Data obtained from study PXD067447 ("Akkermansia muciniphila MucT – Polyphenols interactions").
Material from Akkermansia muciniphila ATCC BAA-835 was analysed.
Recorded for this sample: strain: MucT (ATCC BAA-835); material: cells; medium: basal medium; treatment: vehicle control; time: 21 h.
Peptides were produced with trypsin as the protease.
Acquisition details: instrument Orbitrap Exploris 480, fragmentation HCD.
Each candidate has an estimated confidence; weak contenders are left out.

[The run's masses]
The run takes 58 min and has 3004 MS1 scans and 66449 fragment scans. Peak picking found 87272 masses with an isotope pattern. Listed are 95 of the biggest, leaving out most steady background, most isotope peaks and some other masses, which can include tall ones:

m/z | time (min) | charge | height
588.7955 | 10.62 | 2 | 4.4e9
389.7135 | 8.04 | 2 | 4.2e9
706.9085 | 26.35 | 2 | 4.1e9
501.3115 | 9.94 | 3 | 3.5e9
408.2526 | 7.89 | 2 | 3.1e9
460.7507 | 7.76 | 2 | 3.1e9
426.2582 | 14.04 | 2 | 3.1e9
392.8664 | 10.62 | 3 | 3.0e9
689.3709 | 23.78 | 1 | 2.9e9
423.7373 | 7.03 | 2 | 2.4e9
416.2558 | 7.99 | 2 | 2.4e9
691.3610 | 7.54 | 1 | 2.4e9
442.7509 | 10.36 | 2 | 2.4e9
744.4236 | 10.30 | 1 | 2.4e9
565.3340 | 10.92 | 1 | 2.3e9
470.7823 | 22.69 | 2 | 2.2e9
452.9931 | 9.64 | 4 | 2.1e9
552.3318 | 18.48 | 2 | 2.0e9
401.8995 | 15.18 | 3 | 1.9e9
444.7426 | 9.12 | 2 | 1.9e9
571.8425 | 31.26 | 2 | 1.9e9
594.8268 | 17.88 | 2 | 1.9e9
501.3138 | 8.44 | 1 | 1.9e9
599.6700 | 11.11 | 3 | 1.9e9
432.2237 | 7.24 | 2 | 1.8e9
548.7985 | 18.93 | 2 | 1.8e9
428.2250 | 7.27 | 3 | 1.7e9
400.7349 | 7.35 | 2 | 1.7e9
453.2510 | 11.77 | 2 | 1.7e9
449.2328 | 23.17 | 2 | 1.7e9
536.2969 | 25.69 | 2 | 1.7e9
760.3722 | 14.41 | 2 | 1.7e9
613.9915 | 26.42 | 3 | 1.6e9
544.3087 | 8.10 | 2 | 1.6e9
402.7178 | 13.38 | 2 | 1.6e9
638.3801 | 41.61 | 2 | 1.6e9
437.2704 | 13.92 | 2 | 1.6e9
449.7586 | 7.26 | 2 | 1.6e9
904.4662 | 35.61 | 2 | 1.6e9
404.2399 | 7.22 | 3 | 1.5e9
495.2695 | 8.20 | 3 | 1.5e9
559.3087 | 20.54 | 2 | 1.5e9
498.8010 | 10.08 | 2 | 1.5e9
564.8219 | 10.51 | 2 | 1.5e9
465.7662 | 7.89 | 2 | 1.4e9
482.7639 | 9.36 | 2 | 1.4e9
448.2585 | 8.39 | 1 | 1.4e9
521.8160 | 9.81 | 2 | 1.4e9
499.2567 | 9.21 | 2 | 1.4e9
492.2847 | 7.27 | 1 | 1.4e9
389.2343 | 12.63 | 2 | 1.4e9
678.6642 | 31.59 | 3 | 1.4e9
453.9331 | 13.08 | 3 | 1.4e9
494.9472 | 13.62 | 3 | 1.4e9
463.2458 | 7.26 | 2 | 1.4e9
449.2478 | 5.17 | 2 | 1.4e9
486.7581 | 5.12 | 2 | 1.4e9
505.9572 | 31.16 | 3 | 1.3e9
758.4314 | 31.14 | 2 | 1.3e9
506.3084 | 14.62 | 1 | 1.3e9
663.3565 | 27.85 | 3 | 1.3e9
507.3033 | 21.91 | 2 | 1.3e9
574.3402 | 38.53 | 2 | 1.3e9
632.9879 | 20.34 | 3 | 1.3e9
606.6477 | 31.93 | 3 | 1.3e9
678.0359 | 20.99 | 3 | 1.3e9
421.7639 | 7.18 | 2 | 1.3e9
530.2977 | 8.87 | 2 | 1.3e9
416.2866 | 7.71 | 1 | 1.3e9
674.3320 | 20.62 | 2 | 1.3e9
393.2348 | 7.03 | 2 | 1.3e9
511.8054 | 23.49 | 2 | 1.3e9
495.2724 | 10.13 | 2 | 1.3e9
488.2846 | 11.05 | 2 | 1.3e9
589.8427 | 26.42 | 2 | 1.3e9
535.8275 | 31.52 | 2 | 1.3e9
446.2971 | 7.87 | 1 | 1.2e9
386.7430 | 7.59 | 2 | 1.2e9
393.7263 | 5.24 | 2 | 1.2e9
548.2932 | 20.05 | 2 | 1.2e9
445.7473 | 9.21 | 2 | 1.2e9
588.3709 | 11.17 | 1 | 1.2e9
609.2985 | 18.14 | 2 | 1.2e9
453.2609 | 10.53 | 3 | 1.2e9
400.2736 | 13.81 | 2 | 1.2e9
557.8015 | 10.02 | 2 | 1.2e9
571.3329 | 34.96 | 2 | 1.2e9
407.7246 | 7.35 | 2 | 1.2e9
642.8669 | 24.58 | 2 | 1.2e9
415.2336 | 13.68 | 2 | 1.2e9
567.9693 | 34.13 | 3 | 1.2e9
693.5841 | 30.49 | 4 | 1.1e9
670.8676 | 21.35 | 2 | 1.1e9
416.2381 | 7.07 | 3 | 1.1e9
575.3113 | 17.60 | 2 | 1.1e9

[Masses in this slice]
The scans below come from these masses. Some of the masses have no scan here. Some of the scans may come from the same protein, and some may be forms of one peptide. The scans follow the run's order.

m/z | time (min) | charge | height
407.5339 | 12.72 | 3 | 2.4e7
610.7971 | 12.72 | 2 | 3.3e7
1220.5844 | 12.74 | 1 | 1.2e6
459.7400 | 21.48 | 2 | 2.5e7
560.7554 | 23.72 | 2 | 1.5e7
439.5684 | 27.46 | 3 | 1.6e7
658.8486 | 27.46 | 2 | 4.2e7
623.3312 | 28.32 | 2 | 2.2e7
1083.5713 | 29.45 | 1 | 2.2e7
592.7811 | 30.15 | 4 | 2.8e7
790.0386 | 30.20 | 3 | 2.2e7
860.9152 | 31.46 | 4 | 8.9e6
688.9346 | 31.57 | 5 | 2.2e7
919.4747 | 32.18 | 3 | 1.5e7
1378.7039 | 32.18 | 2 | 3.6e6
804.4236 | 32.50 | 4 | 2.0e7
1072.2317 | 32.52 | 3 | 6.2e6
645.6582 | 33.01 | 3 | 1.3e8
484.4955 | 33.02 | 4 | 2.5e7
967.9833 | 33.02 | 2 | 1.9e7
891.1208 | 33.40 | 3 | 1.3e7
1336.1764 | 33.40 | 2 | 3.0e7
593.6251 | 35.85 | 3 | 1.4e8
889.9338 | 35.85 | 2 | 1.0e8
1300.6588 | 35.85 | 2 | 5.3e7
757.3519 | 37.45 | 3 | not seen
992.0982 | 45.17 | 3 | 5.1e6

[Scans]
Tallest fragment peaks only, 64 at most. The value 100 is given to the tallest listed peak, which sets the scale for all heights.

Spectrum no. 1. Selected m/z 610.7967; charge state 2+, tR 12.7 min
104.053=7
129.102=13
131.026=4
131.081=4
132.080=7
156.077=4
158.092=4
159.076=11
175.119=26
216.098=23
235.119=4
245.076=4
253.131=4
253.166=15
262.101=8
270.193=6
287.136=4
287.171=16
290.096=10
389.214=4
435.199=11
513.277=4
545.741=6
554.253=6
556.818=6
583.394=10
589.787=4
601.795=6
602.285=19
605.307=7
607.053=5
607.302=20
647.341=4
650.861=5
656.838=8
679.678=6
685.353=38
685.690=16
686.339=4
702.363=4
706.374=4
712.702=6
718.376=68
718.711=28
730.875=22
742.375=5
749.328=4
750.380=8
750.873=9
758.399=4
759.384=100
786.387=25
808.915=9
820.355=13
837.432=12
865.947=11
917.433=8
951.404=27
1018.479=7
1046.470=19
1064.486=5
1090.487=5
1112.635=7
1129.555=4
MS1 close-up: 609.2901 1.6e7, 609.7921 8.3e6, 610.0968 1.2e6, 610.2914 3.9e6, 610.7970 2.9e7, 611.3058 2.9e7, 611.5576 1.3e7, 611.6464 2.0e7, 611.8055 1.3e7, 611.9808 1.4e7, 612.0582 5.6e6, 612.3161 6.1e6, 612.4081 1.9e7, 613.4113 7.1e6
Candidate: IRMANAEMER
Estimated confidence: confident, 99%
Other contenders: -
Source protein: Adenylosuccinate synthetase (purA, B2UPQ6)
Ions assigned: 104.053: imm(M); 158.092: y_1-NH3; 175.119: y_1; 253.166: b_2-NH3; 270.193: b_2; 287.136: y_2-NH3; 435.199: y_3; 545.741: y_9-NH3++; 554.253: y_9++; 601.795: prec-H2O++; 602.285: prec-NH3++; 749.328: y_6; 758.399: a_7; 786.387: b_7; 820.355: y_7; 917.433: b_8; 951.404: y_8; 1018.479: a_9; 1046.470: b_9; 1090.487: y_9-NH3

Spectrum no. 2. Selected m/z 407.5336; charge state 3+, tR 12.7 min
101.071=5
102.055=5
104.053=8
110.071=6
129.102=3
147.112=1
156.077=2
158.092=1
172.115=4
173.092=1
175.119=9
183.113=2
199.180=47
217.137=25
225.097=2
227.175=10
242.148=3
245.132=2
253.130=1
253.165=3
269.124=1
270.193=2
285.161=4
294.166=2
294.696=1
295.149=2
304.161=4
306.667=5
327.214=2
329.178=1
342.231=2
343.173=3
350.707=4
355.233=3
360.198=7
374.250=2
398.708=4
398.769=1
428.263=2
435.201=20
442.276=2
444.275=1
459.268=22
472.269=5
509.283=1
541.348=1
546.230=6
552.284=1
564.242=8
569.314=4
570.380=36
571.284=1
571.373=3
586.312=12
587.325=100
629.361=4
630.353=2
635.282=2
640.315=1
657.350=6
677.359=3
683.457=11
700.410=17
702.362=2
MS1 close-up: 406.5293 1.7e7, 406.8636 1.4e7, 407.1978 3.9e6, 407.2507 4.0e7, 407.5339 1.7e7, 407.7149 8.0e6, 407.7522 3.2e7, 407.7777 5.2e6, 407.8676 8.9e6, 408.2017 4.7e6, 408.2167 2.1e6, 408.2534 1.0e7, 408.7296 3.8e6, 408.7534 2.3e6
Same neutral mass as scan 1, in a different charge state and at about the same time. The peaks in common include that scan's b_2, y_1 and y_3.
Candidate: IRMANAEMER
Estimated confidence: confident, 99%
Other contenders: -
Source protein: Adenylosuccinate synthetase (purA, B2UPQ6)
Ions assigned: 102.055: imm(E); 104.053: imm(M); 158.092: y_1-NH3; 175.119: y_1; 253.165: b_2-NH3; 270.193: b_2; 304.161: y_2; 329.178: b_6++; 435.201: y_3; 444.275: a_4; 472.269: b_4; 546.230: y_4-H2O; 564.242: y_4; 586.312: b_5; 635.282: y_5; 657.350: b_6
Likely also present: IIQVNAR/2 at m/z 407.25, with 227.175: b_2; 355.233: b_3; 360.198: y_3; 459.268: y_4; 587.325: y_5; 700.410: y_6

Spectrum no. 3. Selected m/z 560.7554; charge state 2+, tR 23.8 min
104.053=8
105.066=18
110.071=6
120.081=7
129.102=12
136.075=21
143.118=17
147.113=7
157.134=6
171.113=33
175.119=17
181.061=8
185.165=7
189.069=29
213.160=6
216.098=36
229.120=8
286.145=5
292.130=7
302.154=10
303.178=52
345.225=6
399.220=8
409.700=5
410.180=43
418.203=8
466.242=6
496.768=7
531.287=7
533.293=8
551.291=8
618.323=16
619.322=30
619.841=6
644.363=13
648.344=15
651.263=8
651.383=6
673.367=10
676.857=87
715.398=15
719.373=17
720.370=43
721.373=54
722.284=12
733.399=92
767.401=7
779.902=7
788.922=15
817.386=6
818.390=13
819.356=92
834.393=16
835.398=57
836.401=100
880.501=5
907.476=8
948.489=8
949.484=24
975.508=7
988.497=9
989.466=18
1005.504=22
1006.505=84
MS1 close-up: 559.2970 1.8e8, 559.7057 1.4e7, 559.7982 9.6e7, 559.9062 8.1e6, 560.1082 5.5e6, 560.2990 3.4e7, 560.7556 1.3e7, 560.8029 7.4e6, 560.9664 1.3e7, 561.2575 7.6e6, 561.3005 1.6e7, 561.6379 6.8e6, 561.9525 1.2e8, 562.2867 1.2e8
Candidate: MGLPAMDEEK
Estimated confidence: confident, 99%
Other contenders: -
Source protein: Adenylosuccinate synthetase (purA, B2UPQ6)
Ions assigned: 104.053: imm(M); 129.102: y_1-H2O; 147.113: y_1; 189.069: b_2; 302.154: b_3; 410.180: y_7++; 651.263: y_5; 819.356: y_7; 989.466: y_9
Likely also present: LGLDTSLDQR/2 at m/z 559.30, with 171.113: b_2; 175.119: y_1; 303.178: y_2; 418.203: y_3; 531.287: y_4; 618.323: y_5; 719.373: y_6; 834.393: y_7

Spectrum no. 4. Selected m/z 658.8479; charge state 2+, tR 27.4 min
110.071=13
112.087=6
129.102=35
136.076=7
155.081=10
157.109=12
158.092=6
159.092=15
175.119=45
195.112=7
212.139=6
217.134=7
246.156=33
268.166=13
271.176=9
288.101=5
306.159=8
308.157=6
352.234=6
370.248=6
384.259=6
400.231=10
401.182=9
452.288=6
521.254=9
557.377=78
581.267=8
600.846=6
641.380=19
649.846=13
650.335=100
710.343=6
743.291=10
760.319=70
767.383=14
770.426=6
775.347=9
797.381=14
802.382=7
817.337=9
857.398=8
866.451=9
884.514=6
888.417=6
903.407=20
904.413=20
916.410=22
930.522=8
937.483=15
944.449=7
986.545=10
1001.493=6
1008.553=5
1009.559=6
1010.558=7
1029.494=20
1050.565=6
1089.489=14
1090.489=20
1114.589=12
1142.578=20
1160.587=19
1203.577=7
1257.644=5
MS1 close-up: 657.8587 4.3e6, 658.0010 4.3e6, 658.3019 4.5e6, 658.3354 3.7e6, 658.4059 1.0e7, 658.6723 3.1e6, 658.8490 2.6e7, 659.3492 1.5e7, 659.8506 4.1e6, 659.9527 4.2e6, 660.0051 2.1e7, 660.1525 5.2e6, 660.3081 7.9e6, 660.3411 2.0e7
Candidate: RC(+71.04)GWADGVLLR
Estimated confidence: probable, 90%
Other contenders: -
Source protein: Adenylosuccinate synthetase (purA, B2UPQ6)
Ions assigned: 112.087: imm(R-NH3); 157.109: y_1-H2O; 158.092: y_1-NH3; 159.092: imm(W); 175.119: y_1; 271.176: y_2-NH3; 384.259: y_3-NH3; 557.377: y_5; 649.846: prec-H2O++; 650.335: prec-NH3++; 743.291: b_6-NH3; 760.319: b_6; 817.337: b_7; 888.417: a_8; 916.410: b_8; 986.545: y_9; 1001.493: a_9; 1029.494: b_9; 1114.589: a_10; 1142.578: b_10; 1160.587: y_10

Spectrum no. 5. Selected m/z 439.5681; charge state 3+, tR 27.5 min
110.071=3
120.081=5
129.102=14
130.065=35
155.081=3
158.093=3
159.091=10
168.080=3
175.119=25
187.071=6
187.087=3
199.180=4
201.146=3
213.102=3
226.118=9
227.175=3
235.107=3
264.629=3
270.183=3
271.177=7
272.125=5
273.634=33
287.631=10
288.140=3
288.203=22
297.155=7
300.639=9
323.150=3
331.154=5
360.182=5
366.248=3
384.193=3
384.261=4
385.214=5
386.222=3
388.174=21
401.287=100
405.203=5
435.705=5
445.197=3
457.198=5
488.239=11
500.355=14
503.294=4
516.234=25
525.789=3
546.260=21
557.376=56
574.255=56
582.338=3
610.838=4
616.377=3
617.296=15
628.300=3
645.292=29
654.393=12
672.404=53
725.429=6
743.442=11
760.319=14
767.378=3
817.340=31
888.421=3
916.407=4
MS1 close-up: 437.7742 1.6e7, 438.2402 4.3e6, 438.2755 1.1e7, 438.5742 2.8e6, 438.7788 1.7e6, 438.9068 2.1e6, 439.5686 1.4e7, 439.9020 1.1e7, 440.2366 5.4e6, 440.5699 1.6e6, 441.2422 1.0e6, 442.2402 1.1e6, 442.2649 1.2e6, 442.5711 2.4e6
Same neutral mass as scan 4, in a different charge state and at about the same time. The peaks in common include scan 4's b_6, b_7, b_8, y_1 and y_5.
Candidate: RC(+71.04)GWADGVLLR
Estimated confidence: likely, 75%
Other contenders: other (unlikely, 25%)
Source protein: Adenylosuccinate synthetase (purA, B2UPQ6), if the peptide is right
Ions assigned: 158.093: y_1-NH3; 159.091: imm(W); 175.119: y_1; 187.071: internal AD; 199.180: internal LL-CO; 201.146: y_3++; 227.175: internal LL; 270.183: internal GVL; 271.177: y_2-NH3; 272.125: internal DGV; 287.631: b_4++; 288.203: y_2; 323.150: b_5++; 331.154: b_2; 360.182: a_3; 384.261: y_3-NH3; 388.174: b_3; 401.287: y_3; 500.355: y_4; 546.260: a_4; 557.376: y_5; 574.255: b_4; 617.296: a_5; 645.292: b_5; 654.393: y_6-H2O; 672.404: y_6; 725.429: y_7-H2O; 743.442: y_7; 760.319: b_6; 817.340: b_7; 916.407: b_8

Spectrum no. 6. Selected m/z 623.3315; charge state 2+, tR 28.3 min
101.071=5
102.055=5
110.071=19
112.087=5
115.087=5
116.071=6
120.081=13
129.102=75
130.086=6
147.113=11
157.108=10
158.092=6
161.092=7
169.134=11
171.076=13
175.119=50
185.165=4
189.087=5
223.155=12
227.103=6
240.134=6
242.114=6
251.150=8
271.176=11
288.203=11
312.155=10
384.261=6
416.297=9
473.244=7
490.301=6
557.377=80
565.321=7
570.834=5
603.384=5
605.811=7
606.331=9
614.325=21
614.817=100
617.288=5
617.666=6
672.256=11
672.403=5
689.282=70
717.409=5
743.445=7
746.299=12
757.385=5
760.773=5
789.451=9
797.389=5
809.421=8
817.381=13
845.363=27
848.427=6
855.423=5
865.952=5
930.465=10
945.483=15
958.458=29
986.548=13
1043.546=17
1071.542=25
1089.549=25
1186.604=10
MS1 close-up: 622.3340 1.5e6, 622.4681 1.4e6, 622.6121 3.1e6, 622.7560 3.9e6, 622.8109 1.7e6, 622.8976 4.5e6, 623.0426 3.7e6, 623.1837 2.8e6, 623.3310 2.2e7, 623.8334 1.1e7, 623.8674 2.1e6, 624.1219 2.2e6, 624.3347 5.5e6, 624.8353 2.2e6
Against scan 4, this peptide measures about 71.03 Da lighter. Recurring here: scan 4's y_1, y_5 and y_9. Shifted by that mass: that scan's b_6 to 689.282, b_7 to 746.299, b_9 to 958.458, b_10 to 1071.542, y_10 to 1089.549.
Candidate: RCGWADGVLLR
Estimated confidence: confident, 99%
Other contenders: -
Source protein: Adenylosuccinate synthetase (purA, B2UPQ6)
Ions assigned: 112.087: imm(R-NH3); 157.108: y_1-H2O; 158.092: y_1-NH3; 175.119: y_1; 271.176: y_2-NH3; 288.203: y_2; 384.261: y_3-NH3; 557.377: y_5; 614.325: prec-H2O++; 614.817: prec-NH3++; 672.256: b_6-NH3; 672.403: y_6; 689.282: b_6; 743.445: y_7; 746.299: b_7; 930.465: a_9; 958.458: b_9; 986.548: y_9; 1043.546: a_10; 1071.542: b_10; 1089.549: y_10

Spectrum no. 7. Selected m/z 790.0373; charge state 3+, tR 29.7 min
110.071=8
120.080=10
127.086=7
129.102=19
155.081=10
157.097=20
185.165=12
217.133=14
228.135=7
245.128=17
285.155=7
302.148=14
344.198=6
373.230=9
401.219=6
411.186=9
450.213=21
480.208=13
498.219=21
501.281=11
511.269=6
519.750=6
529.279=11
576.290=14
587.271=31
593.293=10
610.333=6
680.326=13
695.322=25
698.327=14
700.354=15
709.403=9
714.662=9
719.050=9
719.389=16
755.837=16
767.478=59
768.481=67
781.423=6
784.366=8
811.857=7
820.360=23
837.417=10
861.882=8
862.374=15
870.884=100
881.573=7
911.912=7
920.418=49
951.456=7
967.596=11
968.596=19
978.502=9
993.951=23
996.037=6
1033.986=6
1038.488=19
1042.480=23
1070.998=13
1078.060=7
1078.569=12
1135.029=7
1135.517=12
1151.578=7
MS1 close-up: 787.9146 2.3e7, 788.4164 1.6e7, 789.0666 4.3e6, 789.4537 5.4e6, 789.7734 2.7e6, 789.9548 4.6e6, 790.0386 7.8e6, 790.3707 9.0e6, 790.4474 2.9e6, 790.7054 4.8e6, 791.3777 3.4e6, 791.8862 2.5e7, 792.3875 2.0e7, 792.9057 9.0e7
Candidate: VGAGPFVTEDEDISNHLHSMGR
Estimated confidence: confident, 99%
Other contenders: -
Source protein: Adenylosuccinate synthetase (purA, B2UPQ6)
Ions assigned: 110.071: imm(H); 120.080: imm(F); 127.086: internal GP-CO; 129.102: a_2; 155.081: internal GP; 157.097: b_2; 217.133: internal PF-CO; 228.135: b_3; 245.128: internal PF; 285.155: b_4; 302.148: internal GPF; 344.198: internal PFV; 401.219: internal GPFV; 450.213: y_4; 501.281: a_6; 511.269: b_6-H2O; 519.750: y_9++; 529.279: b_6; 576.290: y_10++; 587.271: y_5; 610.333: b_7-H2O; 698.327: y_12++; 700.354: y_6; 755.837: y_13++; 784.366: prec-NH3+++; 811.857: y_14-NH3++; 820.360: y_14++; 837.417: y_7; 861.882: y_15-H2O++; 862.374: y_15-NH3++; 870.884: y_15++; 911.912: y_16-NH3++; 920.418: y_16++; 951.456: y_8; 993.951: y_17++; 1038.488: y_9; 1042.480: y_18++; 1070.998: y_19++; 1135.029: y_21++; 1151.578: y_10

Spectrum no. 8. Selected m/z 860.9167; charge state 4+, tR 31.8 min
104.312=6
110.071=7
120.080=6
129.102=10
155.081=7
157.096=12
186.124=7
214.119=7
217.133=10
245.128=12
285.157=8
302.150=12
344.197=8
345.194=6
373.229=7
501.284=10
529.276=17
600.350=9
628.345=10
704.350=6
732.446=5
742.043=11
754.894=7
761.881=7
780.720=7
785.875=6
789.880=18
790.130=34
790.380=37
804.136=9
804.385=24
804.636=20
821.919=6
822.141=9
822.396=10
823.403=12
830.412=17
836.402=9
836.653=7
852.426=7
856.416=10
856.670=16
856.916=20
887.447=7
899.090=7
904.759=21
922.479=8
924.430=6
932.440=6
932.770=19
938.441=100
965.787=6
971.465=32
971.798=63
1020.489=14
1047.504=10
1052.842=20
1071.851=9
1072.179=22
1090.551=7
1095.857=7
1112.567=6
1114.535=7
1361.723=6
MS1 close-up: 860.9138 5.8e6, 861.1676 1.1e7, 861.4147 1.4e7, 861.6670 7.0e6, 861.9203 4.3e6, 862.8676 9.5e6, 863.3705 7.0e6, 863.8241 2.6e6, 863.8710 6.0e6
Against scan 7, the neutral mass is about 1072.55 Da heavier. The peaks in common include scan 7's b_2, b_4 and b_6. Moved by the same mass, divided by the ion's charge: that scan's y_10++ to 1112.567 (y_20++ here).
Candidate: VGAGPFVTEDEDISNHLHSMGREFGATTGRPR
Estimated confidence: probable, 90%
Other contenders: -
Source protein: Adenylosuccinate synthetase (purA, B2UPQ6)
Ions assigned: 110.071: imm(H); 120.080: imm(F); 129.102: a_2; 155.081: internal GP; 157.096: b_2; 217.133: internal PF-CO; 245.128: internal PF; 285.157: b_4; 302.150: internal GPF; 344.197: y_6++; 501.284: a_6; 529.276: b_6; 600.350: a_7; 628.345: b_7; 704.350: y_19+++; 742.043: y_20+++; 761.881: y_14++; 804.136: y_29++++; 804.385: y_29++++ isotope; 804.636: y_29++++ 2nd isotope; 823.403: y_22+++; 830.412: y_15++; 856.416: prec-H2O++++; 856.670: prec-NH3++++; 856.916: prec-NH3++++ isotope; 904.759: y_24+++; 938.441: y_25+++; 971.465: y_26+++; 971.798: y_26+++ isotope; 1020.489: y_27+++; 1047.504: y_19-NH3++; 1052.842: y_28+++; 1071.851: y_29+++; 1072.179: y_29+++ isotope; 1112.567: y_20++; 1114.535: y_31+++

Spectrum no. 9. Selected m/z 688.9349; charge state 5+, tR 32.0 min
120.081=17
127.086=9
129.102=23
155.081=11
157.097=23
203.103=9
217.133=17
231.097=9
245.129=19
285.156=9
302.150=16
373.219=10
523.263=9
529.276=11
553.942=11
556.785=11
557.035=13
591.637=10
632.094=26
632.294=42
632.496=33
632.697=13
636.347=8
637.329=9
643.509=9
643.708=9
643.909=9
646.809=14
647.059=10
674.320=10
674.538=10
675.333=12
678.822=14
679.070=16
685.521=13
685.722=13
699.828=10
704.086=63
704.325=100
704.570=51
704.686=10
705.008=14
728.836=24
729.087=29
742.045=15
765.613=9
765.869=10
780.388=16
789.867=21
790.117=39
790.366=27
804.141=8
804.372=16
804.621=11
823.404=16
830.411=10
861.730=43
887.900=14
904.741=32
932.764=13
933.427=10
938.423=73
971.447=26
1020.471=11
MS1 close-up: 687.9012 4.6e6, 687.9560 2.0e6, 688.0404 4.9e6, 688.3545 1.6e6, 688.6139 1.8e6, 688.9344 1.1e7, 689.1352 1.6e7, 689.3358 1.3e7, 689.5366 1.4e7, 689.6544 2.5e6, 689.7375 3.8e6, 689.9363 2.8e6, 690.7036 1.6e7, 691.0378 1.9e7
The same neutral mass as scan 8, in a different charge state and at about the same time. Recurring here: that scan's b_6, y_15++, y_20+++, y_22+++, y_24+++, y_25+++, y_26+++ and y_27+++.
Candidate: VGAGPFVTEDEDISNHLHSMGREFGATTGRPR
Estimated confidence: probable, 90%
Other contenders: -
Source protein: Adenylosuccinate synthetase (purA, B2UPQ6)
Ions assigned: 120.081: imm(F); 129.102: a_2; 157.097: b_2; 285.156: b_4; 302.150: internal GPF; 529.276: b_6; 553.942: y_15+++; 591.637: y_16+++; 637.329: y_17+++; 643.509: y_29^5; 643.708: y_29^5 isotope; 643.909: y_29^5 2nd isotope; 675.333: y_18+++; 685.521: prec-NH3^5; 685.722: prec-NH3^5 isotope; 742.045: y_20+++; 780.388: y_21+++; 823.404: y_22+++; 830.411: y_15++; 861.730: y_23+++; 904.741: y_24+++; 938.423: y_25+++; 971.447: y_26+++; 1020.471: y_27+++

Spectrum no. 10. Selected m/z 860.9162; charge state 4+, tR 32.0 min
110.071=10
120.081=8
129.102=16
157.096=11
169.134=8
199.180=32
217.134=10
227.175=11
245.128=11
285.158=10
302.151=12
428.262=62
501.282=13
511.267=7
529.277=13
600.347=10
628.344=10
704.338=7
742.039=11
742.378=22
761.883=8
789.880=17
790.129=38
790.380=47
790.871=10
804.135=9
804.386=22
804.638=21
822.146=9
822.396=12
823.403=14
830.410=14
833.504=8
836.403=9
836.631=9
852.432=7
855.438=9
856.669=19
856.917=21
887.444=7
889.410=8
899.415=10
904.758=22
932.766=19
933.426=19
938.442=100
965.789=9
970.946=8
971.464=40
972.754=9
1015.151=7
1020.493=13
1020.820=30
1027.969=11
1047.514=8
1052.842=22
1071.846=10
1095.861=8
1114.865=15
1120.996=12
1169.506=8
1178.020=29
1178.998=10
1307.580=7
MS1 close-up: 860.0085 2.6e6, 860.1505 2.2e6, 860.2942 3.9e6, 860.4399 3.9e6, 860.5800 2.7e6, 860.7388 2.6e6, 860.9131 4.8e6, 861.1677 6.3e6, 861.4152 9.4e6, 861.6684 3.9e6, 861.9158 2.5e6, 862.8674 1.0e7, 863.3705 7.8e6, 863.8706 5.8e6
The same precursor as scan 8 and at about the same time. The peaks in common include scan 8's y_22+++, y_24+++, y_25+++, y_26+++, y_27+++, y_28+++, y_29+++ and y_29++++.
Candidate: VGAGPFVTEDEDISNHLHSMGREFGATTGRPR
Estimated confidence: probable, 90%
Other contenders: -
Source protein: Adenylosuccinate synthetase (purA, B2UPQ6)
Ions assigned: 110.071: imm(H); 120.081: imm(F); 129.102: a_2; 157.096: b_2; 285.158: b_4; 302.151: internal GPF; 501.282: a_6; 511.267: b_6-H2O; 529.277: b_6; 628.344: b_7; 704.338: y_19+++; 742.039: y_20+++; 742.378: y_20+++ isotope; 761.883: y_14++; 804.135: y_29++++; 804.386: y_29++++ isotope; 804.638: y_29++++ 2nd isotope; 823.403: y_22+++; 830.410: y_15++; 856.669: prec-NH3++++; 856.917: prec-NH3++++ isotope; 904.758: y_24+++; 938.442: y_25+++; 971.464: y_26+++; 1020.493: y_27+++; 1020.820: y_27+++ isotope; 1047.514: y_19-NH3++; 1052.842: y_28+++; 1071.846: y_29+++

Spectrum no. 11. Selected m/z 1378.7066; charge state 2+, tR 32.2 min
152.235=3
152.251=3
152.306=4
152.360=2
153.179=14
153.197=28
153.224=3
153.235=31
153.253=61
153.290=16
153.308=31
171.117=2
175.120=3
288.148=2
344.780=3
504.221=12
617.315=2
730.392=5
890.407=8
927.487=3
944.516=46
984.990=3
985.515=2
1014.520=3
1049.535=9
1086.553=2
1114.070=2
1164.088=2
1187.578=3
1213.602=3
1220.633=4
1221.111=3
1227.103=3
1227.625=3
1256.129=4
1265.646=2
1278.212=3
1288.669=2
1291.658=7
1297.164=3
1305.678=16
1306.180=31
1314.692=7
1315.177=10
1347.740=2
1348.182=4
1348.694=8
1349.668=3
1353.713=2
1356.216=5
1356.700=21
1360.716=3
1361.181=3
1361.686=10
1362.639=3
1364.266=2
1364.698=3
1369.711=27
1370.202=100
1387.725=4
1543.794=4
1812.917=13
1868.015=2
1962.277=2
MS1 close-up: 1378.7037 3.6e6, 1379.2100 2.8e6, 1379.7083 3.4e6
Candidate: RMSELIGCPVTTVGVGPDREQTIAVQ
Estimated confidence: confident, 99%
Other contenders: -
Source protein: Adenylosuccinate synthetase (purA, B2UPQ6)
Ions assigned: 288.148: b_2; 504.221: b_4; 617.315: b_5; 730.392: b_6; 890.407: b_8; 927.487: y_8-NH3; 944.516: y_8; 984.990: b_19++; 985.515: y_19++; 1049.535: b_20++; 1086.553: b_10; 1164.088: b_22++; 1187.578: b_11; 1213.602: y_11; 1220.633: b_23++; 1256.129: b_24++; 1291.658: y_25-H2O++; 1297.164: b_25-NH3++; 1305.678: b_25++; 1306.180: b_25++ isotope; 1369.711: y_13; 1370.202: prec-NH3++; 1387.725: b_13; 1543.794: b_15; 1812.917: b_18

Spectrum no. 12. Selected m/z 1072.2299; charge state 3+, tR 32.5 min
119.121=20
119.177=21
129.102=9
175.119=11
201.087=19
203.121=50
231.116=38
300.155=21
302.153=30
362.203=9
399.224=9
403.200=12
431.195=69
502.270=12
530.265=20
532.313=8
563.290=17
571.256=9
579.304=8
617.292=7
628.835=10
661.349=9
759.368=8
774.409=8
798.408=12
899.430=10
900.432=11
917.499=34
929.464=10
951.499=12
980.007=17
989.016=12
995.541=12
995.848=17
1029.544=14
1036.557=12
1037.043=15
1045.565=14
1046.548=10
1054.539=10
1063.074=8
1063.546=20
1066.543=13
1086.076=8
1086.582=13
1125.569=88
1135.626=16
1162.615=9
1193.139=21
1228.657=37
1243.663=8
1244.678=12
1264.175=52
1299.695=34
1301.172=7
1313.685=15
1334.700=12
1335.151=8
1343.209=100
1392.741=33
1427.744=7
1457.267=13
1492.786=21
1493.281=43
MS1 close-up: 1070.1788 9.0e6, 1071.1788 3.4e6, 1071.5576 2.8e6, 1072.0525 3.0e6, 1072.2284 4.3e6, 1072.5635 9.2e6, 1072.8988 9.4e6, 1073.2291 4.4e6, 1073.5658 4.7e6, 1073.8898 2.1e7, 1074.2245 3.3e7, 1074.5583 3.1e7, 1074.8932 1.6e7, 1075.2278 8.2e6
Candidate: MVAEVSAAADVLRPHITNTIPVMHEAVASGK
Estimated confidence: confident, 99%
Other contenders: -
Source protein: Adenylosuccinate synthetase (purA, B2UPQ6)
Ions assigned: 129.102: y_1-H2O; 201.087: internal AE; 203.121: a_2; 231.116: b_2; 300.155: internal VAE; 302.153: b_3; 362.203: y_4; 399.224: internal VAEV; 403.200: a_4; 431.195: b_4; 502.270: a_5; 530.265: b_5; 532.313: y_6; 563.290: y_11++; 617.292: b_6; 661.349: y_7; 759.368: b_8; 774.409: b_15++; 798.408: y_8; 951.499: y_18++; 980.007: b_19-H2O++; 989.016: b_19++; 1029.544: y_19++; 1036.557: b_20-H2O++; 1037.043: b_20-NH3++; 1045.565: b_20++; 1066.543: prec-NH3+++; 1125.569: y_11; 1135.626: y_21++; 1193.139: y_22++; 1228.657: y_23++; 1264.175: y_24++; 1299.695: y_25++; 1313.685: b_13; 1334.700: y_26-NH3++; 1343.209: y_26++; 1392.741: y_27++; 1457.267: y_28++; 1492.786: y_29++; 1493.281: y_29++ isotope

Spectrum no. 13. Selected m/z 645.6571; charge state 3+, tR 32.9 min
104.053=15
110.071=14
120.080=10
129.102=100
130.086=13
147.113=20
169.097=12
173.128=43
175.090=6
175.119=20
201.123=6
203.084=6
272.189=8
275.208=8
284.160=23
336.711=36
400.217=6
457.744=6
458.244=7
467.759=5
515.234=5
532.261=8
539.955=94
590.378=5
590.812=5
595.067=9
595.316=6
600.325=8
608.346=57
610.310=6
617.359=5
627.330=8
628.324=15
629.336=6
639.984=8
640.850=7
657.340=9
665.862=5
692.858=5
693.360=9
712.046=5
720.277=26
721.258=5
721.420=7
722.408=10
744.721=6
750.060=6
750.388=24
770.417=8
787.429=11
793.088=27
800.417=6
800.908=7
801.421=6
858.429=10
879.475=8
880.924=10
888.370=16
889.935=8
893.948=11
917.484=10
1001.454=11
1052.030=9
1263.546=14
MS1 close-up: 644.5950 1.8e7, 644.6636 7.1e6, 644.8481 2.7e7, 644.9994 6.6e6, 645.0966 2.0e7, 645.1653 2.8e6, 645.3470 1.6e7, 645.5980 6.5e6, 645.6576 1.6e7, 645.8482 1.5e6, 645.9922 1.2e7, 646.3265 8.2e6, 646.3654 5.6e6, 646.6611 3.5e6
Candidate: MADMRDPAIFDEVLRR
Estimated confidence: confident, 99%
Other contenders: -
Source protein: Adenylosuccinate synthetase (purA, B2UPQ6)
Ions assigned: 104.053: imm(M); 120.080: imm(F); 175.090: a_2; 175.119: y_1; 203.084: b_2; 272.189: y_4++; 336.711: y_5++; 467.759: y_7++; 539.955: y_13+++; 608.346: y_10++; 639.984: prec-NH3+++; 657.340: y_11-NH3++; 665.862: y_11++; 720.277: b_6; 770.417: y_6-NH3; 800.417: y_13-H2O++; 858.429: y_14-NH3++; 880.924: b_15++; 888.370: b_8; 893.948: y_15-NH3++; 917.484: y_7-NH3; 1001.454: b_9; 1263.546: b_11

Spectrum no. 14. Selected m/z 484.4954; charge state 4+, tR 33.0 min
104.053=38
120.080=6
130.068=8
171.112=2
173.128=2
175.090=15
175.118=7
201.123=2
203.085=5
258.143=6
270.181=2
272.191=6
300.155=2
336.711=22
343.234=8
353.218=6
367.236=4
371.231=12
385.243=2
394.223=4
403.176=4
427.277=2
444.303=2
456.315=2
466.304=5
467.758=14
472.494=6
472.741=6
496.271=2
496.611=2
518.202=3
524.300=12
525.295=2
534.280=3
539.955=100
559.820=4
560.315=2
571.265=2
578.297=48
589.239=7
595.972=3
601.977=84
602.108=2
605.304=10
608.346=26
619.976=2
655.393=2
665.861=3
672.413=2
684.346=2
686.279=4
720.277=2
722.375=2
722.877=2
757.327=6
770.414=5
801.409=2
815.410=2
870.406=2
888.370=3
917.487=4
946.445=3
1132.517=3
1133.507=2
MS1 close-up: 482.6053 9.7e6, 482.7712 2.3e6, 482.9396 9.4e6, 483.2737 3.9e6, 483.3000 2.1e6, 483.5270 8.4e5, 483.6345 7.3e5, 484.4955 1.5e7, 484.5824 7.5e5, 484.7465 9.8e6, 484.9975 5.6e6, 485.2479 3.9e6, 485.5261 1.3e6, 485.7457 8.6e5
The same neutral mass as scan 13, in a different charge state and at about the same time. Shared peaks include that scan's b_8, y_1, y_4++, y_5++, y_7++, y_10++, y_11++ and y_13+++.
Candidate: MADMRDPAIFDEVLRR
Estimated confidence: confident, 99%
Other contenders: -
Source protein: Adenylosuccinate synthetase (purA, B2UPQ6)
Ions assigned: 104.053: imm(M); 120.080: imm(F); 175.090: a_2; 175.118: y_1; 203.085: b_2; 272.191: y_4++; 336.711: y_5++; 394.223: y_6++; 403.176: internal DMR; 427.277: y_3-NH3; 444.303: y_3; 467.758: y_7++; 496.271: y_12+++; 496.611: y_12+++ isotope; 518.202: internal DMRD; 524.300: y_8++; 539.955: y_13+++; 559.820: y_9++; 578.297: y_14+++; 601.977: y_15+++; 608.346: y_10++; 655.393: y_5-NH3; 665.861: y_11++; 672.413: y_5; 720.277: b_6; 770.414: y_6-NH3; 888.370: b_8; 917.487: y_7-NH3

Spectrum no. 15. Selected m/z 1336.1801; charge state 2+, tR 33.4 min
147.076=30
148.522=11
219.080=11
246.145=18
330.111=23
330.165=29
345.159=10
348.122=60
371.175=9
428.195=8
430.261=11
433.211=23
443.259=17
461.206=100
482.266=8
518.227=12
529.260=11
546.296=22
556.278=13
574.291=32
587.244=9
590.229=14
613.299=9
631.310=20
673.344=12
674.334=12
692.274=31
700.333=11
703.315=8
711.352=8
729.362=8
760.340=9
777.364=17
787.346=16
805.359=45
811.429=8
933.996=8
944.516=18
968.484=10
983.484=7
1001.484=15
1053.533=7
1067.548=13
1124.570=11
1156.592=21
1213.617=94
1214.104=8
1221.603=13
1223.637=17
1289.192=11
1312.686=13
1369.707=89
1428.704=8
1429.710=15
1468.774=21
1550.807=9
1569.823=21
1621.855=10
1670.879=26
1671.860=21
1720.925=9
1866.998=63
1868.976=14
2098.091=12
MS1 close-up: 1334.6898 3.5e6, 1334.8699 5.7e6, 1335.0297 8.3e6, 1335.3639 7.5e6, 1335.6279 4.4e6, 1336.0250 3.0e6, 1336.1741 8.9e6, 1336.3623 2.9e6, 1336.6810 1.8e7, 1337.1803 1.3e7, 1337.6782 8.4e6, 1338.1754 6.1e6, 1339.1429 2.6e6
Relative to scan 11, this peptide measures about 85.05 Da lighter. Recurring here: that scan's y_8, y_11 and y_13. Moved by the same mass: scan 11's b_8 to 805.359 (b_7 here), b_10 to 1001.484 (b_9 here).
Candidate: MSELIGC(+71.04)PVTTVGVGPDREQTIAVQ
Estimated confidence: probable, 90%
Other contenders: -
Source protein: Adenylosuccinate synthetase (purA, B2UPQ6)
Ions assigned: 147.076: y_1; 219.080: b_2; 246.145: y_2; 330.111: b_3-H2O; 330.165: internal SEL; 345.159: internal IGC(+71.04); 348.122: b_3; 371.175: internal C(+71.04)PV; 428.195: internal GC(+71.04)PV; 430.261: y_4; 433.211: a_4; 461.206: b_4; 546.296: a_5; 556.278: b_5-H2O; 574.291: b_5; 613.299: b_6-H2O; 631.310: b_6; 777.364: a_7; 787.346: b_7-H2O; 805.359: b_7; 933.996: y_18++; 944.516: y_8; 1001.484: b_9; 1156.592: y_10; 1213.617: y_11; 1312.686: y_12; 1369.707: y_13; 1468.774: y_14; 1569.823: y_15; 1670.879: y_16; 1866.998: y_18

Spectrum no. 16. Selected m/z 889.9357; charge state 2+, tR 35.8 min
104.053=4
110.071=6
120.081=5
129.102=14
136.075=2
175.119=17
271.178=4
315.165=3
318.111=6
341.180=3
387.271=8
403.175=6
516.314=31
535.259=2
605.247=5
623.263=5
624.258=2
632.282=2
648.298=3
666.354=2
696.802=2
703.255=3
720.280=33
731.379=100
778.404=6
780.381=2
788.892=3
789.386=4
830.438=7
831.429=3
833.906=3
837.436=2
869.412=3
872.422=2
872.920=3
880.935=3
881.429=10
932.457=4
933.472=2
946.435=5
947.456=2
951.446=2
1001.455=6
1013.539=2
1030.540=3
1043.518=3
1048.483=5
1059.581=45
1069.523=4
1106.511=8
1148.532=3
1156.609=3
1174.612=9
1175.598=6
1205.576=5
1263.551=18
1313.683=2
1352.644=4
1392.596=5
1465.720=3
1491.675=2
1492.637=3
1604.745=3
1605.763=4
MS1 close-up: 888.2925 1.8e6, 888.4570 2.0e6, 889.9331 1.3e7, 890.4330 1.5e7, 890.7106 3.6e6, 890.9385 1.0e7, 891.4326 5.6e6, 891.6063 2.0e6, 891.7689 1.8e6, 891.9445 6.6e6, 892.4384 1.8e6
Compared with scan 13, the neutral mass is about 156.09 Da lighter. Recurring here: scan 13's b_6, b_9, b_11 and y_1.
Candidate: MADMRDPAIFDEVLR
Estimated confidence: confident, 99%
Other contenders: -
Source protein: Adenylosuccinate synthetase (purA, B2UPQ6)
Ions assigned: 104.053: imm(M); 120.081: imm(F); 175.119: y_1; 271.178: y_2-NH3; 318.111: b_3; 387.271: y_3; 403.175: internal DMR; 516.314: y_4; 605.247: b_5; 632.282: b_11++; 696.802: b_12++; 703.255: b_6-NH3; 720.280: b_6; 731.379: y_12++; 778.404: y_6; 780.381: y_13-NH3++; 788.892: y_13++; 880.935: prec-H2O++; 1001.455: b_9; 1059.581: y_9; 1148.532: b_10; 1156.609: y_10-H2O; 1174.612: y_10; 1263.551: b_11; 1313.683: y_11-NH3; 1392.596: b_12; 1491.675: b_13; 1604.745: b_14

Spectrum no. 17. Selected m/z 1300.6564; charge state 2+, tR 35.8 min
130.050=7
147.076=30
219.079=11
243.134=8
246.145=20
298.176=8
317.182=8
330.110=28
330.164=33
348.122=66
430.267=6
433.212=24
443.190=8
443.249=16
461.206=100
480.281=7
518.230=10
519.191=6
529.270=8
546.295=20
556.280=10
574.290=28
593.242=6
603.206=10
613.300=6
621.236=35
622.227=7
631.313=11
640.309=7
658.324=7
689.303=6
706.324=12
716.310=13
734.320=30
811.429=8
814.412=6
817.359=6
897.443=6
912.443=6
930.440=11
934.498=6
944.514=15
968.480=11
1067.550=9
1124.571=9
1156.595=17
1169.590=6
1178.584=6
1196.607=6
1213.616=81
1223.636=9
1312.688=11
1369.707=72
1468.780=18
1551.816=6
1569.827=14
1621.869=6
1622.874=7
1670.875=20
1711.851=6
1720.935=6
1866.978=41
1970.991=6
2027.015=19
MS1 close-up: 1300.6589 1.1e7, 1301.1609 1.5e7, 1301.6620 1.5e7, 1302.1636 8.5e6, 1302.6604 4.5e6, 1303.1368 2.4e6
Compared with scan 15, the neutral mass is about 71.05 Da lighter. The peaks in common include scan 15's y_10, y_11, y_12, y_13, y_14, y_15, y_16 and y_18. Moved by the same mass: scan 15's b_7 to 734.320, b_9 to 930.440.
Candidate: MSELIGCPVTTVGVGPDREQTIAVQ
Estimated confidence: confident, 99%
Other contenders: -
Source protein: Adenylosuccinate synthetase (purA, B2UPQ6)
Ions assigned: 130.050: y_1-NH3; 147.076: y_1; 219.079: b_2; 243.134: internal EL; 246.145: y_2; 298.176: internal PVT; 317.182: y_3; 330.110: b_3-H2O; 330.164: internal SEL; 348.122: b_3; 430.267: y_4; 433.212: a_4; 443.190: b_4-H2O; 443.249: internal SELI; 461.206: b_4; 546.295: a_5; 556.280: b_5-H2O; 574.290: b_5; 613.300: b_6-H2O; 631.313: b_6; 706.324: a_7; 716.310: b_7-H2O; 734.320: b_7; 930.440: b_9; 944.514: y_8; 1156.595: y_10; 1213.616: y_11; 1312.688: y_12; 1369.707: y_13; 1468.780: y_14; 1551.816: y_15-H2O; 1569.827: y_15; 1670.875: y_16; 1866.978: y_18; 2027.015: y_20

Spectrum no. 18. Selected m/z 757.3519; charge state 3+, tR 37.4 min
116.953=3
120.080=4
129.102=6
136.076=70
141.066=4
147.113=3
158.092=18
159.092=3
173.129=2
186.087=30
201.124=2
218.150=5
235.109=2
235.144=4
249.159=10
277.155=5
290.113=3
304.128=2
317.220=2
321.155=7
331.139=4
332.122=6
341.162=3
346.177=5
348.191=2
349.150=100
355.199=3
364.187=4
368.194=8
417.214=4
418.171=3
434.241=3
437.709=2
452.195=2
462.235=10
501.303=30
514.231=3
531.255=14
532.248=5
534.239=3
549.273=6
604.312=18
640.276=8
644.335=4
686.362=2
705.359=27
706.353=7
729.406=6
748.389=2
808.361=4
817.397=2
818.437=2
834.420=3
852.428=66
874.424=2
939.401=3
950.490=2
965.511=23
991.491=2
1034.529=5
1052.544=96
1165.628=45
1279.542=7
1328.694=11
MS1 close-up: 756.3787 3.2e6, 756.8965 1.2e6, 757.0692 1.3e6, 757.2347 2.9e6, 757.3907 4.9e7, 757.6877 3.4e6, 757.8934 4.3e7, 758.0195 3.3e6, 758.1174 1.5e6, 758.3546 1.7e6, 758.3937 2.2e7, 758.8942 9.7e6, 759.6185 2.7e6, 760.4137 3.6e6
Candidate: unassigned

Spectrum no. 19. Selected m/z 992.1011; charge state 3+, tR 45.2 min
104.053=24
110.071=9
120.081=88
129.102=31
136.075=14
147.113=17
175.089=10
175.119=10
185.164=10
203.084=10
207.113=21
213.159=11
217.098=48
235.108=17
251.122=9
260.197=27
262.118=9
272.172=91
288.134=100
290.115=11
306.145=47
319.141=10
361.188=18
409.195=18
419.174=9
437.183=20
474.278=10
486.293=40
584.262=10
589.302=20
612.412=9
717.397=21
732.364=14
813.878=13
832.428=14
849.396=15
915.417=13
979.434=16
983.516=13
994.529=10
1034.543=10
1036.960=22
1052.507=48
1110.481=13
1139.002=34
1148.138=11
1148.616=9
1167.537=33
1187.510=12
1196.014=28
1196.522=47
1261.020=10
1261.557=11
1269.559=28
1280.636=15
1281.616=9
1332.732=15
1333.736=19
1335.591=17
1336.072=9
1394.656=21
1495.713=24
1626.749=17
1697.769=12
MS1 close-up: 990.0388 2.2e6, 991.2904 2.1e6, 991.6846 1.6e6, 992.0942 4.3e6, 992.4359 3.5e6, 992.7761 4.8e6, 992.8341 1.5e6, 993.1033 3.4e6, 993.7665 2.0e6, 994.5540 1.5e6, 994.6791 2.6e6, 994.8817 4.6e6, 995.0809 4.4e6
Candidate: FSAMFNGFDEMAMTNLDGYDKCPEIK
Estimated confidence: confident, 99%
Other contenders: -
Source protein: Adenylosuccinate synthetase (purA, B2UPQ6)
Ions assigned: 104.053: imm(M); 120.081: imm(F); 129.102: y_1-H2O; 136.075: imm(Y); 147.113: y_1; 175.089: internal AM-CO; 203.084: internal AM; 207.113: a_2; 217.098: b_2-H2O; 235.108: b_2; 260.197: y_2; 262.118: internal FN; 288.134: b_3-H2O; 290.115: internal SAM; 306.145: b_3; 319.141: internal FNG; 419.174: b_4-H2O; 437.183: b_4; 486.293: y_4; 584.262: b_5; 589.302: y_5; 717.397: y_6; 813.878: y_14++; 832.428: y_7; 849.396: y_15++; 979.434: y_17++; 1036.960: y_18++; 1052.507: y_9; 1110.481: y_19++; 1139.002: y_20++; 1167.537: y_10; 1187.510: y_21-NH3++; 1196.014: y_21++; 1196.522: y_21++ isotope; 1269.559: y_22++; 1394.656: y_12; 1495.713: y_13; 1626.749: y_14; 1697.769: y_15

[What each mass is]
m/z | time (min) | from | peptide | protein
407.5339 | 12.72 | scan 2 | IRMANAEMER | purA
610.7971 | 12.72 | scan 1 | IRMANAEMER | purA
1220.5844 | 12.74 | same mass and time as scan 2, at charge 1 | IRMANAEMER | purA
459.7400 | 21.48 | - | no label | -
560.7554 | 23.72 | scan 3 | MGLPAMDEEK | purA
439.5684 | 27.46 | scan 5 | RC(+71.04)GWADGVLLR (uncertain) | purA, if the peptide is right
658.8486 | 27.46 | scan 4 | RC(+71.04)GWADGVLLR | purA
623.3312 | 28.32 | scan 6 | RCGWADGVLLR | purA
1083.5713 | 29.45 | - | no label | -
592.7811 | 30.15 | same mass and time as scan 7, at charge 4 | VGAGPFVTEDEDISNHLHSMGR | purA
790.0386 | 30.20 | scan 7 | VGAGPFVTEDEDISNHLHSMGR | purA
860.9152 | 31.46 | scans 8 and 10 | VGAGPFVTEDEDISNHLHSMGREFGATTGRPR | purA
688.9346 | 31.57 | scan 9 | VGAGPFVTEDEDISNHLHSMGREFGATTGRPR | purA
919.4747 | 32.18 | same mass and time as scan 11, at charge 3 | RMSELIGCPVTTVGVGPDREQTIAVQ | purA
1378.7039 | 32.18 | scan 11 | RMSELIGCPVTTVGVGPDREQTIAVQ | purA
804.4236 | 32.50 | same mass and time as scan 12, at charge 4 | MVAEVSAAADVLRPHITNTIPVMHEAVASGK | purA
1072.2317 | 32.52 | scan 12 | MVAEVSAAADVLRPHITNTIPVMHEAVASGK | purA
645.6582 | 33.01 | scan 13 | MADMRDPAIFDEVLRR | purA
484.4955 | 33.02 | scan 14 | MADMRDPAIFDEVLRR | purA
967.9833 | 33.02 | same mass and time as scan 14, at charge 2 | MADMRDPAIFDEVLRR | purA
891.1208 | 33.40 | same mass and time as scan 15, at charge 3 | MSELIGC(+71.04)PVTTVGVGPDREQTIAVQ | purA
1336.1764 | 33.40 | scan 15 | MSELIGC(+71.04)PVTTVGVGPDREQTIAVQ | purA
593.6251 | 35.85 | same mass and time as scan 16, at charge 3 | MADMRDPAIFDEVLR | purA
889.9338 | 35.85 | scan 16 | MADMRDPAIFDEVLR | purA
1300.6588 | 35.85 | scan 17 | MSELIGCPVTTVGVGPDREQTIAVQ | purA
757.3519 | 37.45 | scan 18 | no label | -
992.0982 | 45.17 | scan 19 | FSAMFNGFDEMAMTNLDGYDKCPEIK | purA

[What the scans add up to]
- Scans 1, 2, 3, 4, 6, 7, 8, 9, 10, 11, 12, 13, 14, 15, 16, 17 and 19: 11 peptides of Adenylosuccinate synthetase (purA, B2UPQ6). These scans cover residues 148-163, 165-215, 272-340 and 398-423 of its 423 residues. Scan 5 may belong here too.